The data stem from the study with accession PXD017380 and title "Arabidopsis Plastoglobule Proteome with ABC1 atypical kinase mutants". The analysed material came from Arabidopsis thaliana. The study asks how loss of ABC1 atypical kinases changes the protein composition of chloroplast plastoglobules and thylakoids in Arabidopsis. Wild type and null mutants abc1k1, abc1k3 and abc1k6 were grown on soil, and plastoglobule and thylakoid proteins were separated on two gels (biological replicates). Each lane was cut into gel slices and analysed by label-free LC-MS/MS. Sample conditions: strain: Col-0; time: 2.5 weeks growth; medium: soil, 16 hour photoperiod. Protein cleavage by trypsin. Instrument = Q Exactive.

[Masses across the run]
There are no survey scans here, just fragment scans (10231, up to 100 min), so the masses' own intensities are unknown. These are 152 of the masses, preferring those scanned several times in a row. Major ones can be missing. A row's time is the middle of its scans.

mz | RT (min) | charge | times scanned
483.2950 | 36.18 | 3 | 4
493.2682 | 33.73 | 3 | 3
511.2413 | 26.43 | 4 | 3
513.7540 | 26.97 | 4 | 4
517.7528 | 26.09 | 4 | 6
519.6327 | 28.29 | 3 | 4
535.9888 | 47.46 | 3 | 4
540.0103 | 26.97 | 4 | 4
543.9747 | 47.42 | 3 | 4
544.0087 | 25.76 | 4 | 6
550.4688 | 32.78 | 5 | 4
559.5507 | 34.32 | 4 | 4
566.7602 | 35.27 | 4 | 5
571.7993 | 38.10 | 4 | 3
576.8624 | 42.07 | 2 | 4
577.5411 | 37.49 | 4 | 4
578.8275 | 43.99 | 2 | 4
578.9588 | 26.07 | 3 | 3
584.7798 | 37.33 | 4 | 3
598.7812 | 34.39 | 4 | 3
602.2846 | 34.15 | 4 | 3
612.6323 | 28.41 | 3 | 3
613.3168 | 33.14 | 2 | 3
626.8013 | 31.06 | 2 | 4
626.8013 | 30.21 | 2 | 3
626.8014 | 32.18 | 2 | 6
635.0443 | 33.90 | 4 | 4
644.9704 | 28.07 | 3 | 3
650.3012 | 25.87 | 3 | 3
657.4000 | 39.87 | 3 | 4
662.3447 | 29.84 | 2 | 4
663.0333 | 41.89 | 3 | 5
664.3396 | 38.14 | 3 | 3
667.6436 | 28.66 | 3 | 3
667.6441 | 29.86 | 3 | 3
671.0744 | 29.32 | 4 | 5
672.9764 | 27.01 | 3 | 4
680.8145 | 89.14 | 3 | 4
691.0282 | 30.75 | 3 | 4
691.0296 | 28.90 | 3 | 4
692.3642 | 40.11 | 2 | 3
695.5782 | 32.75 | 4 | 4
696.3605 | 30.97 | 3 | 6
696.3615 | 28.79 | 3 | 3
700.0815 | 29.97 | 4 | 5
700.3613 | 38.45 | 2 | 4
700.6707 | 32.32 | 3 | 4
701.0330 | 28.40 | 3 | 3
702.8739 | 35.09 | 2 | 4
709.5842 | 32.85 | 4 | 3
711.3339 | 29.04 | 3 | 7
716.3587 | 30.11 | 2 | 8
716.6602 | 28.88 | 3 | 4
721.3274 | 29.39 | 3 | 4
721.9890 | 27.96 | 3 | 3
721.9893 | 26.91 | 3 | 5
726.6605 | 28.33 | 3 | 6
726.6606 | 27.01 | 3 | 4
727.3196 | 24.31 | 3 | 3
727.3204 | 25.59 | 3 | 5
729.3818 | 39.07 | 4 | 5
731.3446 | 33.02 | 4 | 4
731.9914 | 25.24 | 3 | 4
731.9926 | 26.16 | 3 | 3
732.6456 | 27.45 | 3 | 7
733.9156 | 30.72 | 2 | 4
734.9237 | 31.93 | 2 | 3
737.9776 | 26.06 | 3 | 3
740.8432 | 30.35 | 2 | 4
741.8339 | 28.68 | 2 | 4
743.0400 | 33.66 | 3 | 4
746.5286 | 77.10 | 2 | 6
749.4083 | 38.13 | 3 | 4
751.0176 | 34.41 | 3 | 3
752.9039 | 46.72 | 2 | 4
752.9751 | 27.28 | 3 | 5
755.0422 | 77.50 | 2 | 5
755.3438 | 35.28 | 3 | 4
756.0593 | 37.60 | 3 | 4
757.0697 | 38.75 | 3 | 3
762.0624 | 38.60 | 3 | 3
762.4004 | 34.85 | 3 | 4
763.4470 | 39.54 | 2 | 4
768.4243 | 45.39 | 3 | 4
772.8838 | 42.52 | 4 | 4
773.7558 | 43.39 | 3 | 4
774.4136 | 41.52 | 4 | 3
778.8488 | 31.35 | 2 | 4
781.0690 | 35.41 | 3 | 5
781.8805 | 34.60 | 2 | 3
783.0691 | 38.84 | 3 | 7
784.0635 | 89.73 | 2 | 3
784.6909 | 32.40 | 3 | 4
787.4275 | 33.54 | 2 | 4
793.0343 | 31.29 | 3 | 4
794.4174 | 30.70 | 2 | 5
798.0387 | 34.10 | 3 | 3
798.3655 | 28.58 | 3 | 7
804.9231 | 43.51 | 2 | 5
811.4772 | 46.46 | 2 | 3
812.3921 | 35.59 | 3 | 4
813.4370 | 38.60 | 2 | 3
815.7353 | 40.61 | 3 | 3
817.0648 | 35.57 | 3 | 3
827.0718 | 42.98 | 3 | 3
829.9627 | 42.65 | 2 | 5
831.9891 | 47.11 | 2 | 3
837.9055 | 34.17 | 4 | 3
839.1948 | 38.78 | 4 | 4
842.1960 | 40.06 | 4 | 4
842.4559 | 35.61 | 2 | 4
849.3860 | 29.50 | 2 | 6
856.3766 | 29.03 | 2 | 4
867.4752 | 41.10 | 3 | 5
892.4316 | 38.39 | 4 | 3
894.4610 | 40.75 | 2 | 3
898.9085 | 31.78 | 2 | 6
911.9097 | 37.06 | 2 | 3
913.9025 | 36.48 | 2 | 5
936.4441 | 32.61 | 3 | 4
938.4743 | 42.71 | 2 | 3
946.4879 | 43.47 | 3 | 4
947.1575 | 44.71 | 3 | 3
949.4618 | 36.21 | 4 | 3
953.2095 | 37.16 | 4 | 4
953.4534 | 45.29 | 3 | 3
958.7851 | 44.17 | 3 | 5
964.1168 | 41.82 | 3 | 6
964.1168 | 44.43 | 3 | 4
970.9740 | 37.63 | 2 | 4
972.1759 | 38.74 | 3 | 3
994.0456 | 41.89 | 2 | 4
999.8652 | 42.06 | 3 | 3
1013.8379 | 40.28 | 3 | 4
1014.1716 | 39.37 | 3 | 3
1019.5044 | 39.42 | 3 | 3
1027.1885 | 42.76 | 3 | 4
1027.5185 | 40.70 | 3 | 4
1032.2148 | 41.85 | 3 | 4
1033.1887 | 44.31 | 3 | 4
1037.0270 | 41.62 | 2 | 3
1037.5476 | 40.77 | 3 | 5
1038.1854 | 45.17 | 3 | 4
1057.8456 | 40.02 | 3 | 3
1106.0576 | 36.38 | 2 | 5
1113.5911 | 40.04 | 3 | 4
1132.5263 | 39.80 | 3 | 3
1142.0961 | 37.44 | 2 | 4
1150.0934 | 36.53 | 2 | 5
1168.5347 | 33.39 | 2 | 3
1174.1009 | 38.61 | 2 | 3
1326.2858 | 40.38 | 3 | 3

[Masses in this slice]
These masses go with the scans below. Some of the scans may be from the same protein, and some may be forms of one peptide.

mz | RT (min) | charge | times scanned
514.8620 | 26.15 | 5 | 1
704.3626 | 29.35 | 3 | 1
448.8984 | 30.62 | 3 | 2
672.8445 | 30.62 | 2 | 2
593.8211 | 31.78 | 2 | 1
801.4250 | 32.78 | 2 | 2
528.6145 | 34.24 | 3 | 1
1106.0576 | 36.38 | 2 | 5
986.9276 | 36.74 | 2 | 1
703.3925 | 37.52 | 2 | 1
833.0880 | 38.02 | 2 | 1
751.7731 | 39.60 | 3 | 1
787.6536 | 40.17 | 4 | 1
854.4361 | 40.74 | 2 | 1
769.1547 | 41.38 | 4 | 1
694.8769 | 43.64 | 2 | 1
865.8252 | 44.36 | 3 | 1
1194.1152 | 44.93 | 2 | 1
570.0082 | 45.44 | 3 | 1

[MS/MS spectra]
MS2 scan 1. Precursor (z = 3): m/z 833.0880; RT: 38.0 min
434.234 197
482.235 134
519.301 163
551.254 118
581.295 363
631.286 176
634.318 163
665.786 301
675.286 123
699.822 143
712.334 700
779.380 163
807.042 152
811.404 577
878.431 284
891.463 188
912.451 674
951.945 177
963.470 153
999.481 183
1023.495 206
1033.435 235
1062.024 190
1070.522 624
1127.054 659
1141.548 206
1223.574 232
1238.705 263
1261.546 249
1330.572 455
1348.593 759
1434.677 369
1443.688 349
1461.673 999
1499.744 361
Annotated peaks: 581.30 y5; 712.33 y6; 811.40 y7; 912.45 y8; 1141.55 y10; 1499.74 y14; 1070.52 y20^2+; 1127.05 y21^2+
Candidates, best first:
- ELLSETVSHGTSLTQTVMFDTAK at M+2 (fairly confident, 90%)

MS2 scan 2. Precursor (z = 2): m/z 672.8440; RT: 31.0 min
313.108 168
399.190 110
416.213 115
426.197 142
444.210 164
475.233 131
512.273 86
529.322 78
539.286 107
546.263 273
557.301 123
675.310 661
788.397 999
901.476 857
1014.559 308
Annotated peaks: 475.23 y4; 546.26 y5; 675.31 y6; 788.40 y7; 901.48 y8; 1014.56 y9; 444.21 b5; 557.30 b6; 426.20 b5-18; 539.29 b6-18; 416.21 a5
Candidates, best first:
- GGSELLIEAGDQR (confident, 99%)

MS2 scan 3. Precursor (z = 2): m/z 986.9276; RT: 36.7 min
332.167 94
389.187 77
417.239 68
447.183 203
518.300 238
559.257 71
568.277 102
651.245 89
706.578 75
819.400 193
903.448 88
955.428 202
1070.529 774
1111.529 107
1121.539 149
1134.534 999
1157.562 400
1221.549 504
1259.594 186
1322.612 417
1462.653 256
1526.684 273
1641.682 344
Annotated peaks: 417.24 y3; 518.30 y4; 819.40 y6; 1134.53 y9; 1221.55 y10; 1322.61 y11; 1526.68 y13; 1641.68 y14; 332.17 b3; 447.18 b4; 651.25 b6; 1070.53 y9-64; 559.26 y9-17^2+; 1157.56 y10-64
Candidates, best first:
- SPFDGM(ox)TSPAM(ox)WDTLER (confident, 99%)

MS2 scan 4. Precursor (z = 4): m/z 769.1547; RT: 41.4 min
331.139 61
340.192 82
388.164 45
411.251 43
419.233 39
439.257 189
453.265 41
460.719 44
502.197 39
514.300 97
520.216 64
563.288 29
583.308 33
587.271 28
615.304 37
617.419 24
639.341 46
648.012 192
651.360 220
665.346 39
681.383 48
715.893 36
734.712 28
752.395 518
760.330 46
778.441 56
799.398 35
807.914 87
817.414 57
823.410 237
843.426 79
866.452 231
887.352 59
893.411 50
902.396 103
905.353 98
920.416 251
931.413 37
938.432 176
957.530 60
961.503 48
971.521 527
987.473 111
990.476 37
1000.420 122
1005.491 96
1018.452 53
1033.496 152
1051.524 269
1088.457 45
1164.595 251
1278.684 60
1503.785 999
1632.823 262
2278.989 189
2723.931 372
Annotated peaks: 514.30 y4; 651.36 y5; 823.41 y7; 938.43 y8; 1051.52 y9; 1164.60 y10; 639.34 y11^2+; 1503.79 y13; 752.40 y13^2+; 1632.82 y14; 866.45 y15^2+; 971.52 y17^2+; 648.01 y17^3+; 419.23 b4; 920.42 b9; 1033.50 b10; 460.72 y8-18^2+; 807.91 y14-18^2+; 902.40 b9-18; 439.26 int PIVE; 681.38 int PEILLD
Candidates, best first:
- YAAISQDNGLVPIVEPEILLDGDHPIER (confident, 99%)

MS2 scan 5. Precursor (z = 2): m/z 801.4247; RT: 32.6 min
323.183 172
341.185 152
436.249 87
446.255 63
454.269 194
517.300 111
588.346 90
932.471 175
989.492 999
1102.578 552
Annotated peaks: 517.30 y4; 932.47 y9; 989.49 y10; 1102.58 y11
Candidates, best first:
- VTAIDLGGSGVDTRQL (leaning, 80%)

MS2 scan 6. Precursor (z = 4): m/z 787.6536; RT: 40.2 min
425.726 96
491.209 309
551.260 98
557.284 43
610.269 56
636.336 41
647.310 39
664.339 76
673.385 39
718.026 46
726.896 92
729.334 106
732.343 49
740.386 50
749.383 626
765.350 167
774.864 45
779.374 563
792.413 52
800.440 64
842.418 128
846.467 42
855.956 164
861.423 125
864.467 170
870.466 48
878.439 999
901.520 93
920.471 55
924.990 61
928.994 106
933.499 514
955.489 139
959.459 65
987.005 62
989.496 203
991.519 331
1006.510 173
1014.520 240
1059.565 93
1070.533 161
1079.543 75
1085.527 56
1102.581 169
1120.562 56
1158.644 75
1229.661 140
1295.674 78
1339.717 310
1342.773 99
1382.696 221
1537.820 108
Annotated peaks: 729.33 y6; 842.42 y7; 955.49 y8; 1339.72 y12; 726.90 y13^2+; 800.44 y14^2+; 864.47 y15^2+; 928.99 y16^2+; 1014.52 y18^2+; 551.26 b5; 664.34 b6; 779.37 b7; 878.44 b8; 991.52 b9; 1120.56 b10; 774.86 b14^2+; 855.96 y15-17^2+; 920.47 y16-17^2+; 1070.53 y19-17^2+; 647.31 b6-17; 861.42 b8-17
Candidates, best first:
- LGEHNIDVLEGNEQFINAAKIITHPNFN (confident, 99%)

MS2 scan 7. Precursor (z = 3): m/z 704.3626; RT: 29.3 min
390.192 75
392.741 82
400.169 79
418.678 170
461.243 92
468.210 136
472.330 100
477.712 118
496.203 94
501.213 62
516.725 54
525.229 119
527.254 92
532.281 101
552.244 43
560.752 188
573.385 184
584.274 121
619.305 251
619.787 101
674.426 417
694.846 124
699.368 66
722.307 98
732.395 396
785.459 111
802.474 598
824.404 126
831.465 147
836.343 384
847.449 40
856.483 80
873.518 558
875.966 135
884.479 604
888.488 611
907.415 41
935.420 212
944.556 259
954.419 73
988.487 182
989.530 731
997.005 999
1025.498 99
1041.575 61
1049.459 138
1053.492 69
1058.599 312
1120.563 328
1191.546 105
Annotated peaks: none
Candidates, best first: unknown

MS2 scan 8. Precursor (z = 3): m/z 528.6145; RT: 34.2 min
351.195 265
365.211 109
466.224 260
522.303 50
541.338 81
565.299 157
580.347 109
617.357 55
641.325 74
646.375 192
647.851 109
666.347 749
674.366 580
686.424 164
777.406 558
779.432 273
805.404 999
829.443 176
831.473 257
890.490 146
Annotated peaks: 565.30 y5; 666.35 y6; 779.43 y7; 674.37 b6; 805.40 b7; 777.41 a7
Candidates, best first:
- LRPYSGMITVDFGK (fairly confident, 90%)

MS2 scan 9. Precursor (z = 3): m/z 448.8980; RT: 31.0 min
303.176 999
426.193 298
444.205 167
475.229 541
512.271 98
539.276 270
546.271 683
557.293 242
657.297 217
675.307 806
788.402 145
The same neutral mass as scan 2, at another charge and at about the same time. Recurring here: that scan's b5, b6, y4, y5, y6 and y7.
Annotated peaks: 303.18 y2; 475.23 y4; 546.27 y5; 675.31 y6; 788.40 y7; 444.21 b5; 557.29 b6; 657.30 y6-18; 426.19 b5-18; 539.28 b6-18
Candidates, best first:
- GGSELLIEAGDQR (confident, 99%)

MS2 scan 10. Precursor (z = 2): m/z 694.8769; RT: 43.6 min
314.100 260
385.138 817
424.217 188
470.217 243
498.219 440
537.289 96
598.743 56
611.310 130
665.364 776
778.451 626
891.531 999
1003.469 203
Annotated peaks: 424.22 y4; 665.36 y7; 778.45 y8; 891.53 y9; 314.10 b3; 385.14 b4; 498.22 b5; 611.31 b6
Candidates, best first:
- (pyro)-QSDAILLGAIGGYK (fairly confident, 90%)

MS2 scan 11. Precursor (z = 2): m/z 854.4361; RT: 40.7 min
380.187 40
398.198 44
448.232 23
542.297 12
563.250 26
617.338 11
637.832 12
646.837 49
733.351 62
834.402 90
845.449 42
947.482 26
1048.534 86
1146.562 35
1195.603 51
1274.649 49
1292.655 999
Annotated peaks: 563.25 y4; 733.35 y6; 834.40 y7; 947.48 y8; 1048.53 y9; 1195.60 y10; 1292.66 y11; 646.84 y11^2+; 1274.65 y11-18; 637.83 y11-18^2+; 398.20 b5-18
Candidates, best first:
- ASASVPFTITGLDWDK (fairly confident, 90%)

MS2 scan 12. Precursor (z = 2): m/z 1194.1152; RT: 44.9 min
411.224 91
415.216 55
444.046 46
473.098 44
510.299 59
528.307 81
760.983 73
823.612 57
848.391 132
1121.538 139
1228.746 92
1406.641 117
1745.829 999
Annotated peaks: 848.39 y7; 1406.64 y13; 1745.83 y16; 415.22 b4; 528.31 b5; 510.30 b5-18
Candidates, best first:
- SLVDLLPEITVVSGDPYNSDPR at M+1 (tentative, 60%)

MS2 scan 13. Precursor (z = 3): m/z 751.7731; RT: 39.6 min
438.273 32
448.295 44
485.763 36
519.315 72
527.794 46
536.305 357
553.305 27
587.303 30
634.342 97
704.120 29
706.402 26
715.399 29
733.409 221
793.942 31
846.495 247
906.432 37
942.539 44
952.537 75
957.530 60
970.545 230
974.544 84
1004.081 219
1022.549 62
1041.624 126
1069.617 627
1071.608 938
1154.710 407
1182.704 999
Annotated peaks: 519.32 y5; 634.34 y6; 733.41 y7; 846.50 y8; 974.54 y9; 1071.61 y10; 536.31 y10^2+; 1004.08 y19^2+; 970.55 b9; 1069.62 b10; 1182.70 b11; 715.40 y7-18; 957.53 y9-17; 527.79 y10-17^2+; 952.54 b9-18; 1041.62 a10; 1154.71 a11; 438.27 int VLPQ
Candidates, best first:
- VFANLRPATVLPQLVDASTLK (fairly confident, 90%)

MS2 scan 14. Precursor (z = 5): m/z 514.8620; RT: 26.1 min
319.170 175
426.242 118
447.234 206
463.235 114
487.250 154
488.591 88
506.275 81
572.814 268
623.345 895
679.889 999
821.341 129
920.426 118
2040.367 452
Annotated peaks: 319.17 y3; 447.23 y4; 426.24 y8^2+; 572.81 y10^2+; 623.35 y11^2+; 679.89 y12^2+
Candidates, best first:
- EYGGDKYENGVITHRPPPIQSGR (fairly confident, 90%)

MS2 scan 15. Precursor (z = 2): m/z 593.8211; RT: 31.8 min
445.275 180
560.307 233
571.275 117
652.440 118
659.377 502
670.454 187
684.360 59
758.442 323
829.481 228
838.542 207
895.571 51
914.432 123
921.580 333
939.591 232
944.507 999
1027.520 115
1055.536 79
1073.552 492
Annotated peaks: 445.28 y4; 560.31 y5; 659.38 y6; 758.44 y7; 829.48 y8; 944.51 y9; 1073.55 y10; 1055.54 y10-18
Candidates, best first:
- IEDAVVDALNK (confident, 99%)

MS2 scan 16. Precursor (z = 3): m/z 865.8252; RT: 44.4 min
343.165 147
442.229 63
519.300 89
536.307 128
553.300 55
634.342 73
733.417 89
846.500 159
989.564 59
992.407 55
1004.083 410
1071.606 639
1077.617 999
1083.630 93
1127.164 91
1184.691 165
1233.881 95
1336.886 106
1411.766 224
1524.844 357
Relative to scan 13, the neutral mass is about 342.16 Da heavier. Recurring here: that scan's y6, y7, y8, y10, y10^2+ and y19^2+. Moved by the same mass: that scan's b10 to 1411.77 (b13 here), b11 to 1524.84 (b14 here).
Annotated peaks: 634.34 y6; 733.42 y7; 846.50 y8; 1071.61 y10; 536.31 y10^2+; 1184.69 y11; 1004.08 y19^2+; 1077.62 y20^2+; 1127.16 y21^2+; 343.17 b3; 442.23 b4; 1411.77 b13; 1524.84 b14; 553.30 int PQLVD
Candidates, best first:
- DLNVFANLRPATVLPQLVDASTLK (fairly confident, 90%)

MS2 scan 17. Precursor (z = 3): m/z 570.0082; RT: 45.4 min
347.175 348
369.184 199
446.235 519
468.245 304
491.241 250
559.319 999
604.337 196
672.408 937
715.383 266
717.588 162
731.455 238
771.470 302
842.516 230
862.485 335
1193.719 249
Annotated peaks: 446.24 y4; 559.32 y5; 672.41 y6; 771.47 y7; 842.52 y8; 468.25 b5-18
Candidates, best first:
- ESIGVIPGLAVILVGDR (fairly confident, 90%)

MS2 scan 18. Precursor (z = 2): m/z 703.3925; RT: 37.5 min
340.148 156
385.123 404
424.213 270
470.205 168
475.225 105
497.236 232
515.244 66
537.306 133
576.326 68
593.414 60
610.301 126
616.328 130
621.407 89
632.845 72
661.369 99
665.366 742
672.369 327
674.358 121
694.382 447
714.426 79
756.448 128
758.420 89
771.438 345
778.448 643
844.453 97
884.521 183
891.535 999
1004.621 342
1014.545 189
Compared with scan 10, this peptide measures about 17.03 Da heavier. The peaks in common include scan 10's y7, y8 and y9. Shifted by that mass: that scan's b5 to 515.24.
Annotated peaks: 537.31 y5; 665.37 y7; 778.45 y8; 891.54 y9; 1004.62 y10; 515.24 b5; 497.24 b5-18; 694.38 precursor-18^2+
Candidates, best first:
- QSDAILLGAIGGYK (fairly confident, 90%)

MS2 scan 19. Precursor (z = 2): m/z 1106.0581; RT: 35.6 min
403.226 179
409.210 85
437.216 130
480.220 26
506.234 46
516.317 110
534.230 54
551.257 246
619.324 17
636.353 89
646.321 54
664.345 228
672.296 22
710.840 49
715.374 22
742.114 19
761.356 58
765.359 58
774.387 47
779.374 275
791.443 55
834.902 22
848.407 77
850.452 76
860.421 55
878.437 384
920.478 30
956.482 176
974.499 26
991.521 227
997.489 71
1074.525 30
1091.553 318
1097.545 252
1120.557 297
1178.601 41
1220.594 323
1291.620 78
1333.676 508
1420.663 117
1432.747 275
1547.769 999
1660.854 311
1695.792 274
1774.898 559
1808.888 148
Compared with scan 6, the neutral mass is about 936.48 Da lighter. Recurring here: that scan's b5, b6, b7, b8, b9 and b10. Moved by the same mass: that scan's y12 to 403.23 (y4 here).
Annotated peaks: 403.23 y4; 516.32 y5; 791.44 y7; 920.48 y8; 1091.55 y10; 1220.59 y11; 1333.68 y12; 1432.75 y13; 1547.77 y14; 774.39 y14^2+; 1660.85 y15; 1774.90 y16; 956.48 y17^2+; 437.22 b4; 551.26 b5; 664.35 b6; 779.37 b7; 878.44 b8; 991.52 b9; 1120.56 b10; 1291.62 b12; 646.32 b12^2+; 1420.66 b13; 710.84 b13^2+; 1695.79 b15; 848.41 b15^2+; 1808.89 b16; 997.49 b18^2+; 1074.53 y10-17; 534.23 b5-17; 761.36 b7-18; 860.42 b8-18; 974.50 b9-17; 1097.55 precursor-17^2+; 480.22 int HNID
Candidates, best first:
- LGEHNIDVLEGNEQFINAAK (confident, 99%)

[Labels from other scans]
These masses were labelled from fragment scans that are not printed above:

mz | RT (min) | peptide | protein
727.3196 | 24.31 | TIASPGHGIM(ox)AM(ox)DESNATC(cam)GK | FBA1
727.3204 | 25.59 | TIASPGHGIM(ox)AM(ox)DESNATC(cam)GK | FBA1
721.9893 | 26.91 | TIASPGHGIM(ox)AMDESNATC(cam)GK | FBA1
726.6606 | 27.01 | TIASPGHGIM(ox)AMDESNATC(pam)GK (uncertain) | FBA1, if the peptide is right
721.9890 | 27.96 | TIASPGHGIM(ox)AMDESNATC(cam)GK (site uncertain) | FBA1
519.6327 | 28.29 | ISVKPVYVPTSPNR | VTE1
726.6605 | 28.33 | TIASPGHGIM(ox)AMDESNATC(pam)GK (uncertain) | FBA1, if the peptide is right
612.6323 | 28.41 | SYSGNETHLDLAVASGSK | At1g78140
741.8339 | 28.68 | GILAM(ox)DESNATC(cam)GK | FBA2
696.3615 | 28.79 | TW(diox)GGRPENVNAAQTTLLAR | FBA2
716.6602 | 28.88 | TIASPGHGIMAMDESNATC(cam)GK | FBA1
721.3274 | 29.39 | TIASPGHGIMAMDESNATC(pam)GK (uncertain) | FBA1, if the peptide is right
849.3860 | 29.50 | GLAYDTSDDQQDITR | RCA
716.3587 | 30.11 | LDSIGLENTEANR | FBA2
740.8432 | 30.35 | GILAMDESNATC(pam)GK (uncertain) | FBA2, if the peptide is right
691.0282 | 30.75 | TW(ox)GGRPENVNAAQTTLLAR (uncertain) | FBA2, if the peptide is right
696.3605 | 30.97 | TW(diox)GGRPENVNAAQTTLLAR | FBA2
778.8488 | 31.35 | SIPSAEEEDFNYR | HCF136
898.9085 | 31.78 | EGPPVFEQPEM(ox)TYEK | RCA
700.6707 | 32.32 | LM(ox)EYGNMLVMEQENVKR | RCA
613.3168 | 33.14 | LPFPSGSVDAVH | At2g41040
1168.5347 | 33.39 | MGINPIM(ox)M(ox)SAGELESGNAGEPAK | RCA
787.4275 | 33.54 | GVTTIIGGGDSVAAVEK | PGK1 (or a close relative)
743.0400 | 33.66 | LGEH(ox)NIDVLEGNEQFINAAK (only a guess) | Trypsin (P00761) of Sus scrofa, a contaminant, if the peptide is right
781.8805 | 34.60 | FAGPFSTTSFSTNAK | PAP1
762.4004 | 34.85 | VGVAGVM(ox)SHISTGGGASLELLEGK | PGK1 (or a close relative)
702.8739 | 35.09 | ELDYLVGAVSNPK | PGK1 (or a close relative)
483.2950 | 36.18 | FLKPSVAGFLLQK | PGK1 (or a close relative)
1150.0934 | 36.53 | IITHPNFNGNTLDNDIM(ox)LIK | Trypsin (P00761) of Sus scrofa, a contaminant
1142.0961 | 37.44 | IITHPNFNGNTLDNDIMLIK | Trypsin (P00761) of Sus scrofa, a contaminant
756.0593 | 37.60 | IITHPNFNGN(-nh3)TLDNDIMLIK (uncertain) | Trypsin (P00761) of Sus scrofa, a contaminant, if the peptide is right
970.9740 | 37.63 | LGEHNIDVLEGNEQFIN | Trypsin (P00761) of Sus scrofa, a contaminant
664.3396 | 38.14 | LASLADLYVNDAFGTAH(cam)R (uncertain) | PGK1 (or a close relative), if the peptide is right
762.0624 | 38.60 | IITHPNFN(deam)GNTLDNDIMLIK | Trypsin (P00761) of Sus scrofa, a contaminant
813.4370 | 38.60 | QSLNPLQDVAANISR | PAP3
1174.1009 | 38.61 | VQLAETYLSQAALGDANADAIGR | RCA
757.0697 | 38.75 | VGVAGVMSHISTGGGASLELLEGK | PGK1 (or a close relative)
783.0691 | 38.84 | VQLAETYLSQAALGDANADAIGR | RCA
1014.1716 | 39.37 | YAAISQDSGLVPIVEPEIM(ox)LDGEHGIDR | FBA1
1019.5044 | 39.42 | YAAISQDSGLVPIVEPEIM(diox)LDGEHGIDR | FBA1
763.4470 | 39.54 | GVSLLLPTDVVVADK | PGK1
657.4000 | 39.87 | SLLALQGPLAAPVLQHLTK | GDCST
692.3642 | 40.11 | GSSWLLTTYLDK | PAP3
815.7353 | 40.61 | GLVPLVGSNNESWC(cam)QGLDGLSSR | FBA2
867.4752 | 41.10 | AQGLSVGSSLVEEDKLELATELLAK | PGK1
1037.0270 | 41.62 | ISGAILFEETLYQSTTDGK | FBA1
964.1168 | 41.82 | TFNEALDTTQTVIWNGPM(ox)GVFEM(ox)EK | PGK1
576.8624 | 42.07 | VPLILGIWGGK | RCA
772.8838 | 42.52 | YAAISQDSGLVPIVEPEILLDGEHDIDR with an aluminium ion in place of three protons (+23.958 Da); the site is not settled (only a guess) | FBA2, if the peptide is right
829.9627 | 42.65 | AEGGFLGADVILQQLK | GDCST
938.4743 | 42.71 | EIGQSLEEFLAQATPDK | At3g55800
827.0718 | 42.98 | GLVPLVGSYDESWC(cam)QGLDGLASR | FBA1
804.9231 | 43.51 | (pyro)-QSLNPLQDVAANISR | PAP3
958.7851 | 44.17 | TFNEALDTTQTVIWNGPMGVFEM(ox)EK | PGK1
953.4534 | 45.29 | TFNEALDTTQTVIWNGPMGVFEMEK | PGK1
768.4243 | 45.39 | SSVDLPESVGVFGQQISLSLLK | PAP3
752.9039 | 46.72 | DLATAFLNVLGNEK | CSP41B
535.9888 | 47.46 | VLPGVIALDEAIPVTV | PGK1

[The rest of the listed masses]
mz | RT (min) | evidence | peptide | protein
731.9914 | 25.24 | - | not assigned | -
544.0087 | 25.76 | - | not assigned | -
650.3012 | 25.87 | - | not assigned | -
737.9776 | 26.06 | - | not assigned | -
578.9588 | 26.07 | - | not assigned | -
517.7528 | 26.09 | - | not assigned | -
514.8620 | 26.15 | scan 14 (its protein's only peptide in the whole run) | EYGGDKYENGVITHRPPPIQSGR | MORF1 (rests on one peptide)
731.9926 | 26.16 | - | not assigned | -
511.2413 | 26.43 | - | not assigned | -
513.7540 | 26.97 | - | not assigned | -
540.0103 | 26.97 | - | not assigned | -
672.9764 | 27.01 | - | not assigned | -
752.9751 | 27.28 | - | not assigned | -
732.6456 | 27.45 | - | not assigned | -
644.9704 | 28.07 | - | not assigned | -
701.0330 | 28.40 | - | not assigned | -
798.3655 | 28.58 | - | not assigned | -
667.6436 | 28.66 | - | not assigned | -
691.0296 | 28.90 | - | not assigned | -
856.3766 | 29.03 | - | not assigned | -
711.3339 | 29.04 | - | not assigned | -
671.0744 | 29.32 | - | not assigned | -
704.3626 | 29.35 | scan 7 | not assigned | -
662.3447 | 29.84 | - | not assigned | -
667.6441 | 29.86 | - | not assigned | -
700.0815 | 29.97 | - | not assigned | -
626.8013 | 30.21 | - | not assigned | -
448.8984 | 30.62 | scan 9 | GGSELLIEAGDQR | GET3D
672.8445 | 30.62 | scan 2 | GGSELLIEAGDQR | GET3D
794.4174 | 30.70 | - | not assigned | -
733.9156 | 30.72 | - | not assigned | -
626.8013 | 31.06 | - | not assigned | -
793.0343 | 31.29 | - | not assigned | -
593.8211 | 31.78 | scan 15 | IEDAVVDALNK | IMDH3 (or a close relative)
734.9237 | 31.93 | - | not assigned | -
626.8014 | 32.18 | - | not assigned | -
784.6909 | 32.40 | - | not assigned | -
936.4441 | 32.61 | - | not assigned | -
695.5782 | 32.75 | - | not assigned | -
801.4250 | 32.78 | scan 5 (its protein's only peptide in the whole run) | VTAIDLGGSGVDTRQL (uncertain) | MES10, if the peptide is right (rests on one peptide)
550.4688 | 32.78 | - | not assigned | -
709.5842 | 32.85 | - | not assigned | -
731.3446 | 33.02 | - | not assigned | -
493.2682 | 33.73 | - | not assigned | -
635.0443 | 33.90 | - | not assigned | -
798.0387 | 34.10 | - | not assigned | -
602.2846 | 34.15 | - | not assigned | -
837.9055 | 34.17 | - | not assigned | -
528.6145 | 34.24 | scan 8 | LRPYSGMITVDFGK | At1g50450/F11F12_20 (Q94BZ0)
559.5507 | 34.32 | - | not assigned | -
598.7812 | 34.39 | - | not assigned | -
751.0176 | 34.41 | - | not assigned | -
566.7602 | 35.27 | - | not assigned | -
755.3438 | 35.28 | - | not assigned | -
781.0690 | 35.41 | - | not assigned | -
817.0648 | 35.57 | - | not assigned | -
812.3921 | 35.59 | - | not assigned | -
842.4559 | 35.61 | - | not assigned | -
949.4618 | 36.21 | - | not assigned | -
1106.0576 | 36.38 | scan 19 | LGEHNIDVLEGNEQFINAAK | Trypsin (P00761) of Sus scrofa, a contaminant
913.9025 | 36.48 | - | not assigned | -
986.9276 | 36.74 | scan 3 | SPFDGM(ox)TSPAM(ox)WDTLER | GET3D
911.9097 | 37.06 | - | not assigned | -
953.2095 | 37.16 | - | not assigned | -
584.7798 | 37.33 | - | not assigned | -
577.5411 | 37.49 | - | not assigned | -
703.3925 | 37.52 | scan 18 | QSDAILLGAIGGYK | IMDH3
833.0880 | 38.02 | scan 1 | ELLSETVSHGTSLTQTVMFDTAK at M+2 | GET3D
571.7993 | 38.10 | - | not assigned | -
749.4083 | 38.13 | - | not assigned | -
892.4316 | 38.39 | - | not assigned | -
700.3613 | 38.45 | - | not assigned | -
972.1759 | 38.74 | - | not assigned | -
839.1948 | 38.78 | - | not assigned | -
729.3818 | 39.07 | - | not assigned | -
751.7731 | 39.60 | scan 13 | VFANLRPATVLPQLVDASTLK | IMDH3 (or a close relative)
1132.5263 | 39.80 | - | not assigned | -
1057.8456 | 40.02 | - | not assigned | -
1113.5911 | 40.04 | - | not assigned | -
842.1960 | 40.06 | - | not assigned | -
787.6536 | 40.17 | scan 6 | LGEHNIDVLEGNEQFINAAKIITHPNFN | Trypsin (P00761) of Sus scrofa, a contaminant
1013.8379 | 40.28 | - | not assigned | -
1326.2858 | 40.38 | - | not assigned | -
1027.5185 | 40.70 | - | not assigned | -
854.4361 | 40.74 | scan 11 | ASASVPFTITGLDWDK | GET3D
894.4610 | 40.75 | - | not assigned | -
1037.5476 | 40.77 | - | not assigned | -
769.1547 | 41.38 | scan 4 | YAAISQDNGLVPIVEPEILLDGDHPIER | FBA3
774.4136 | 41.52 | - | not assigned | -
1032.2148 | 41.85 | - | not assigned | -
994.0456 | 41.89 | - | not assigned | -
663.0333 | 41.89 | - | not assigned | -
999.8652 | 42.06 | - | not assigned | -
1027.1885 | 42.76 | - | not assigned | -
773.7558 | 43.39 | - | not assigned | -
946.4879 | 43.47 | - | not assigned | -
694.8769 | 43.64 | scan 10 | (pyro)-QSDAILLGAIGGYK | IMDH3
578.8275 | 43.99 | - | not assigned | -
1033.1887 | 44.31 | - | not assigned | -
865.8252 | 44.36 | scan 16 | DLNVFANLRPATVLPQLVDASTLK | IMDH3
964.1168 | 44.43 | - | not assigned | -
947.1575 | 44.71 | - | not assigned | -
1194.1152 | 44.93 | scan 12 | SLVDLLPEITVVSGDPYNSDPR at M+1 (uncertain) | CHLI2, if the peptide is right
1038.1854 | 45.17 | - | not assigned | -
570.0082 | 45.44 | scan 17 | ESIGVIPGLAVILVGDR | FOLD4
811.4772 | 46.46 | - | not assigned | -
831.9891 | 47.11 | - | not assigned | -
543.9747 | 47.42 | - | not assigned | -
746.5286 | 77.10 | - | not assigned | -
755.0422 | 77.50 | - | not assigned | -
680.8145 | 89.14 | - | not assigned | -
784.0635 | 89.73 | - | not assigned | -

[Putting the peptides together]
- Scans 1, 2, 3, 9 and 11: 4 peptides of ATPase GET3D, chloroplastic (GET3D, Q6DYE4). These scans cover residues 256-272, 344-359, 371-393 and 415-427 of its 455 residues.
- Scans 6 and 19: 2 peptides of Trypsin (P00761, Sus scrofa), a common contaminant. These scans cover residues 58-85 of its 231 residues.
- Scans 10, 13, 15, 16 and 18: 4 peptides of 3-isopropylmalate dehydrogenase 3, chloroplastic (IMDH3, Q9SA14). These scans cover residues 106-119, 139-162 and 360-370 of its 404 residues. 2 of the peptides could also come from a close relative.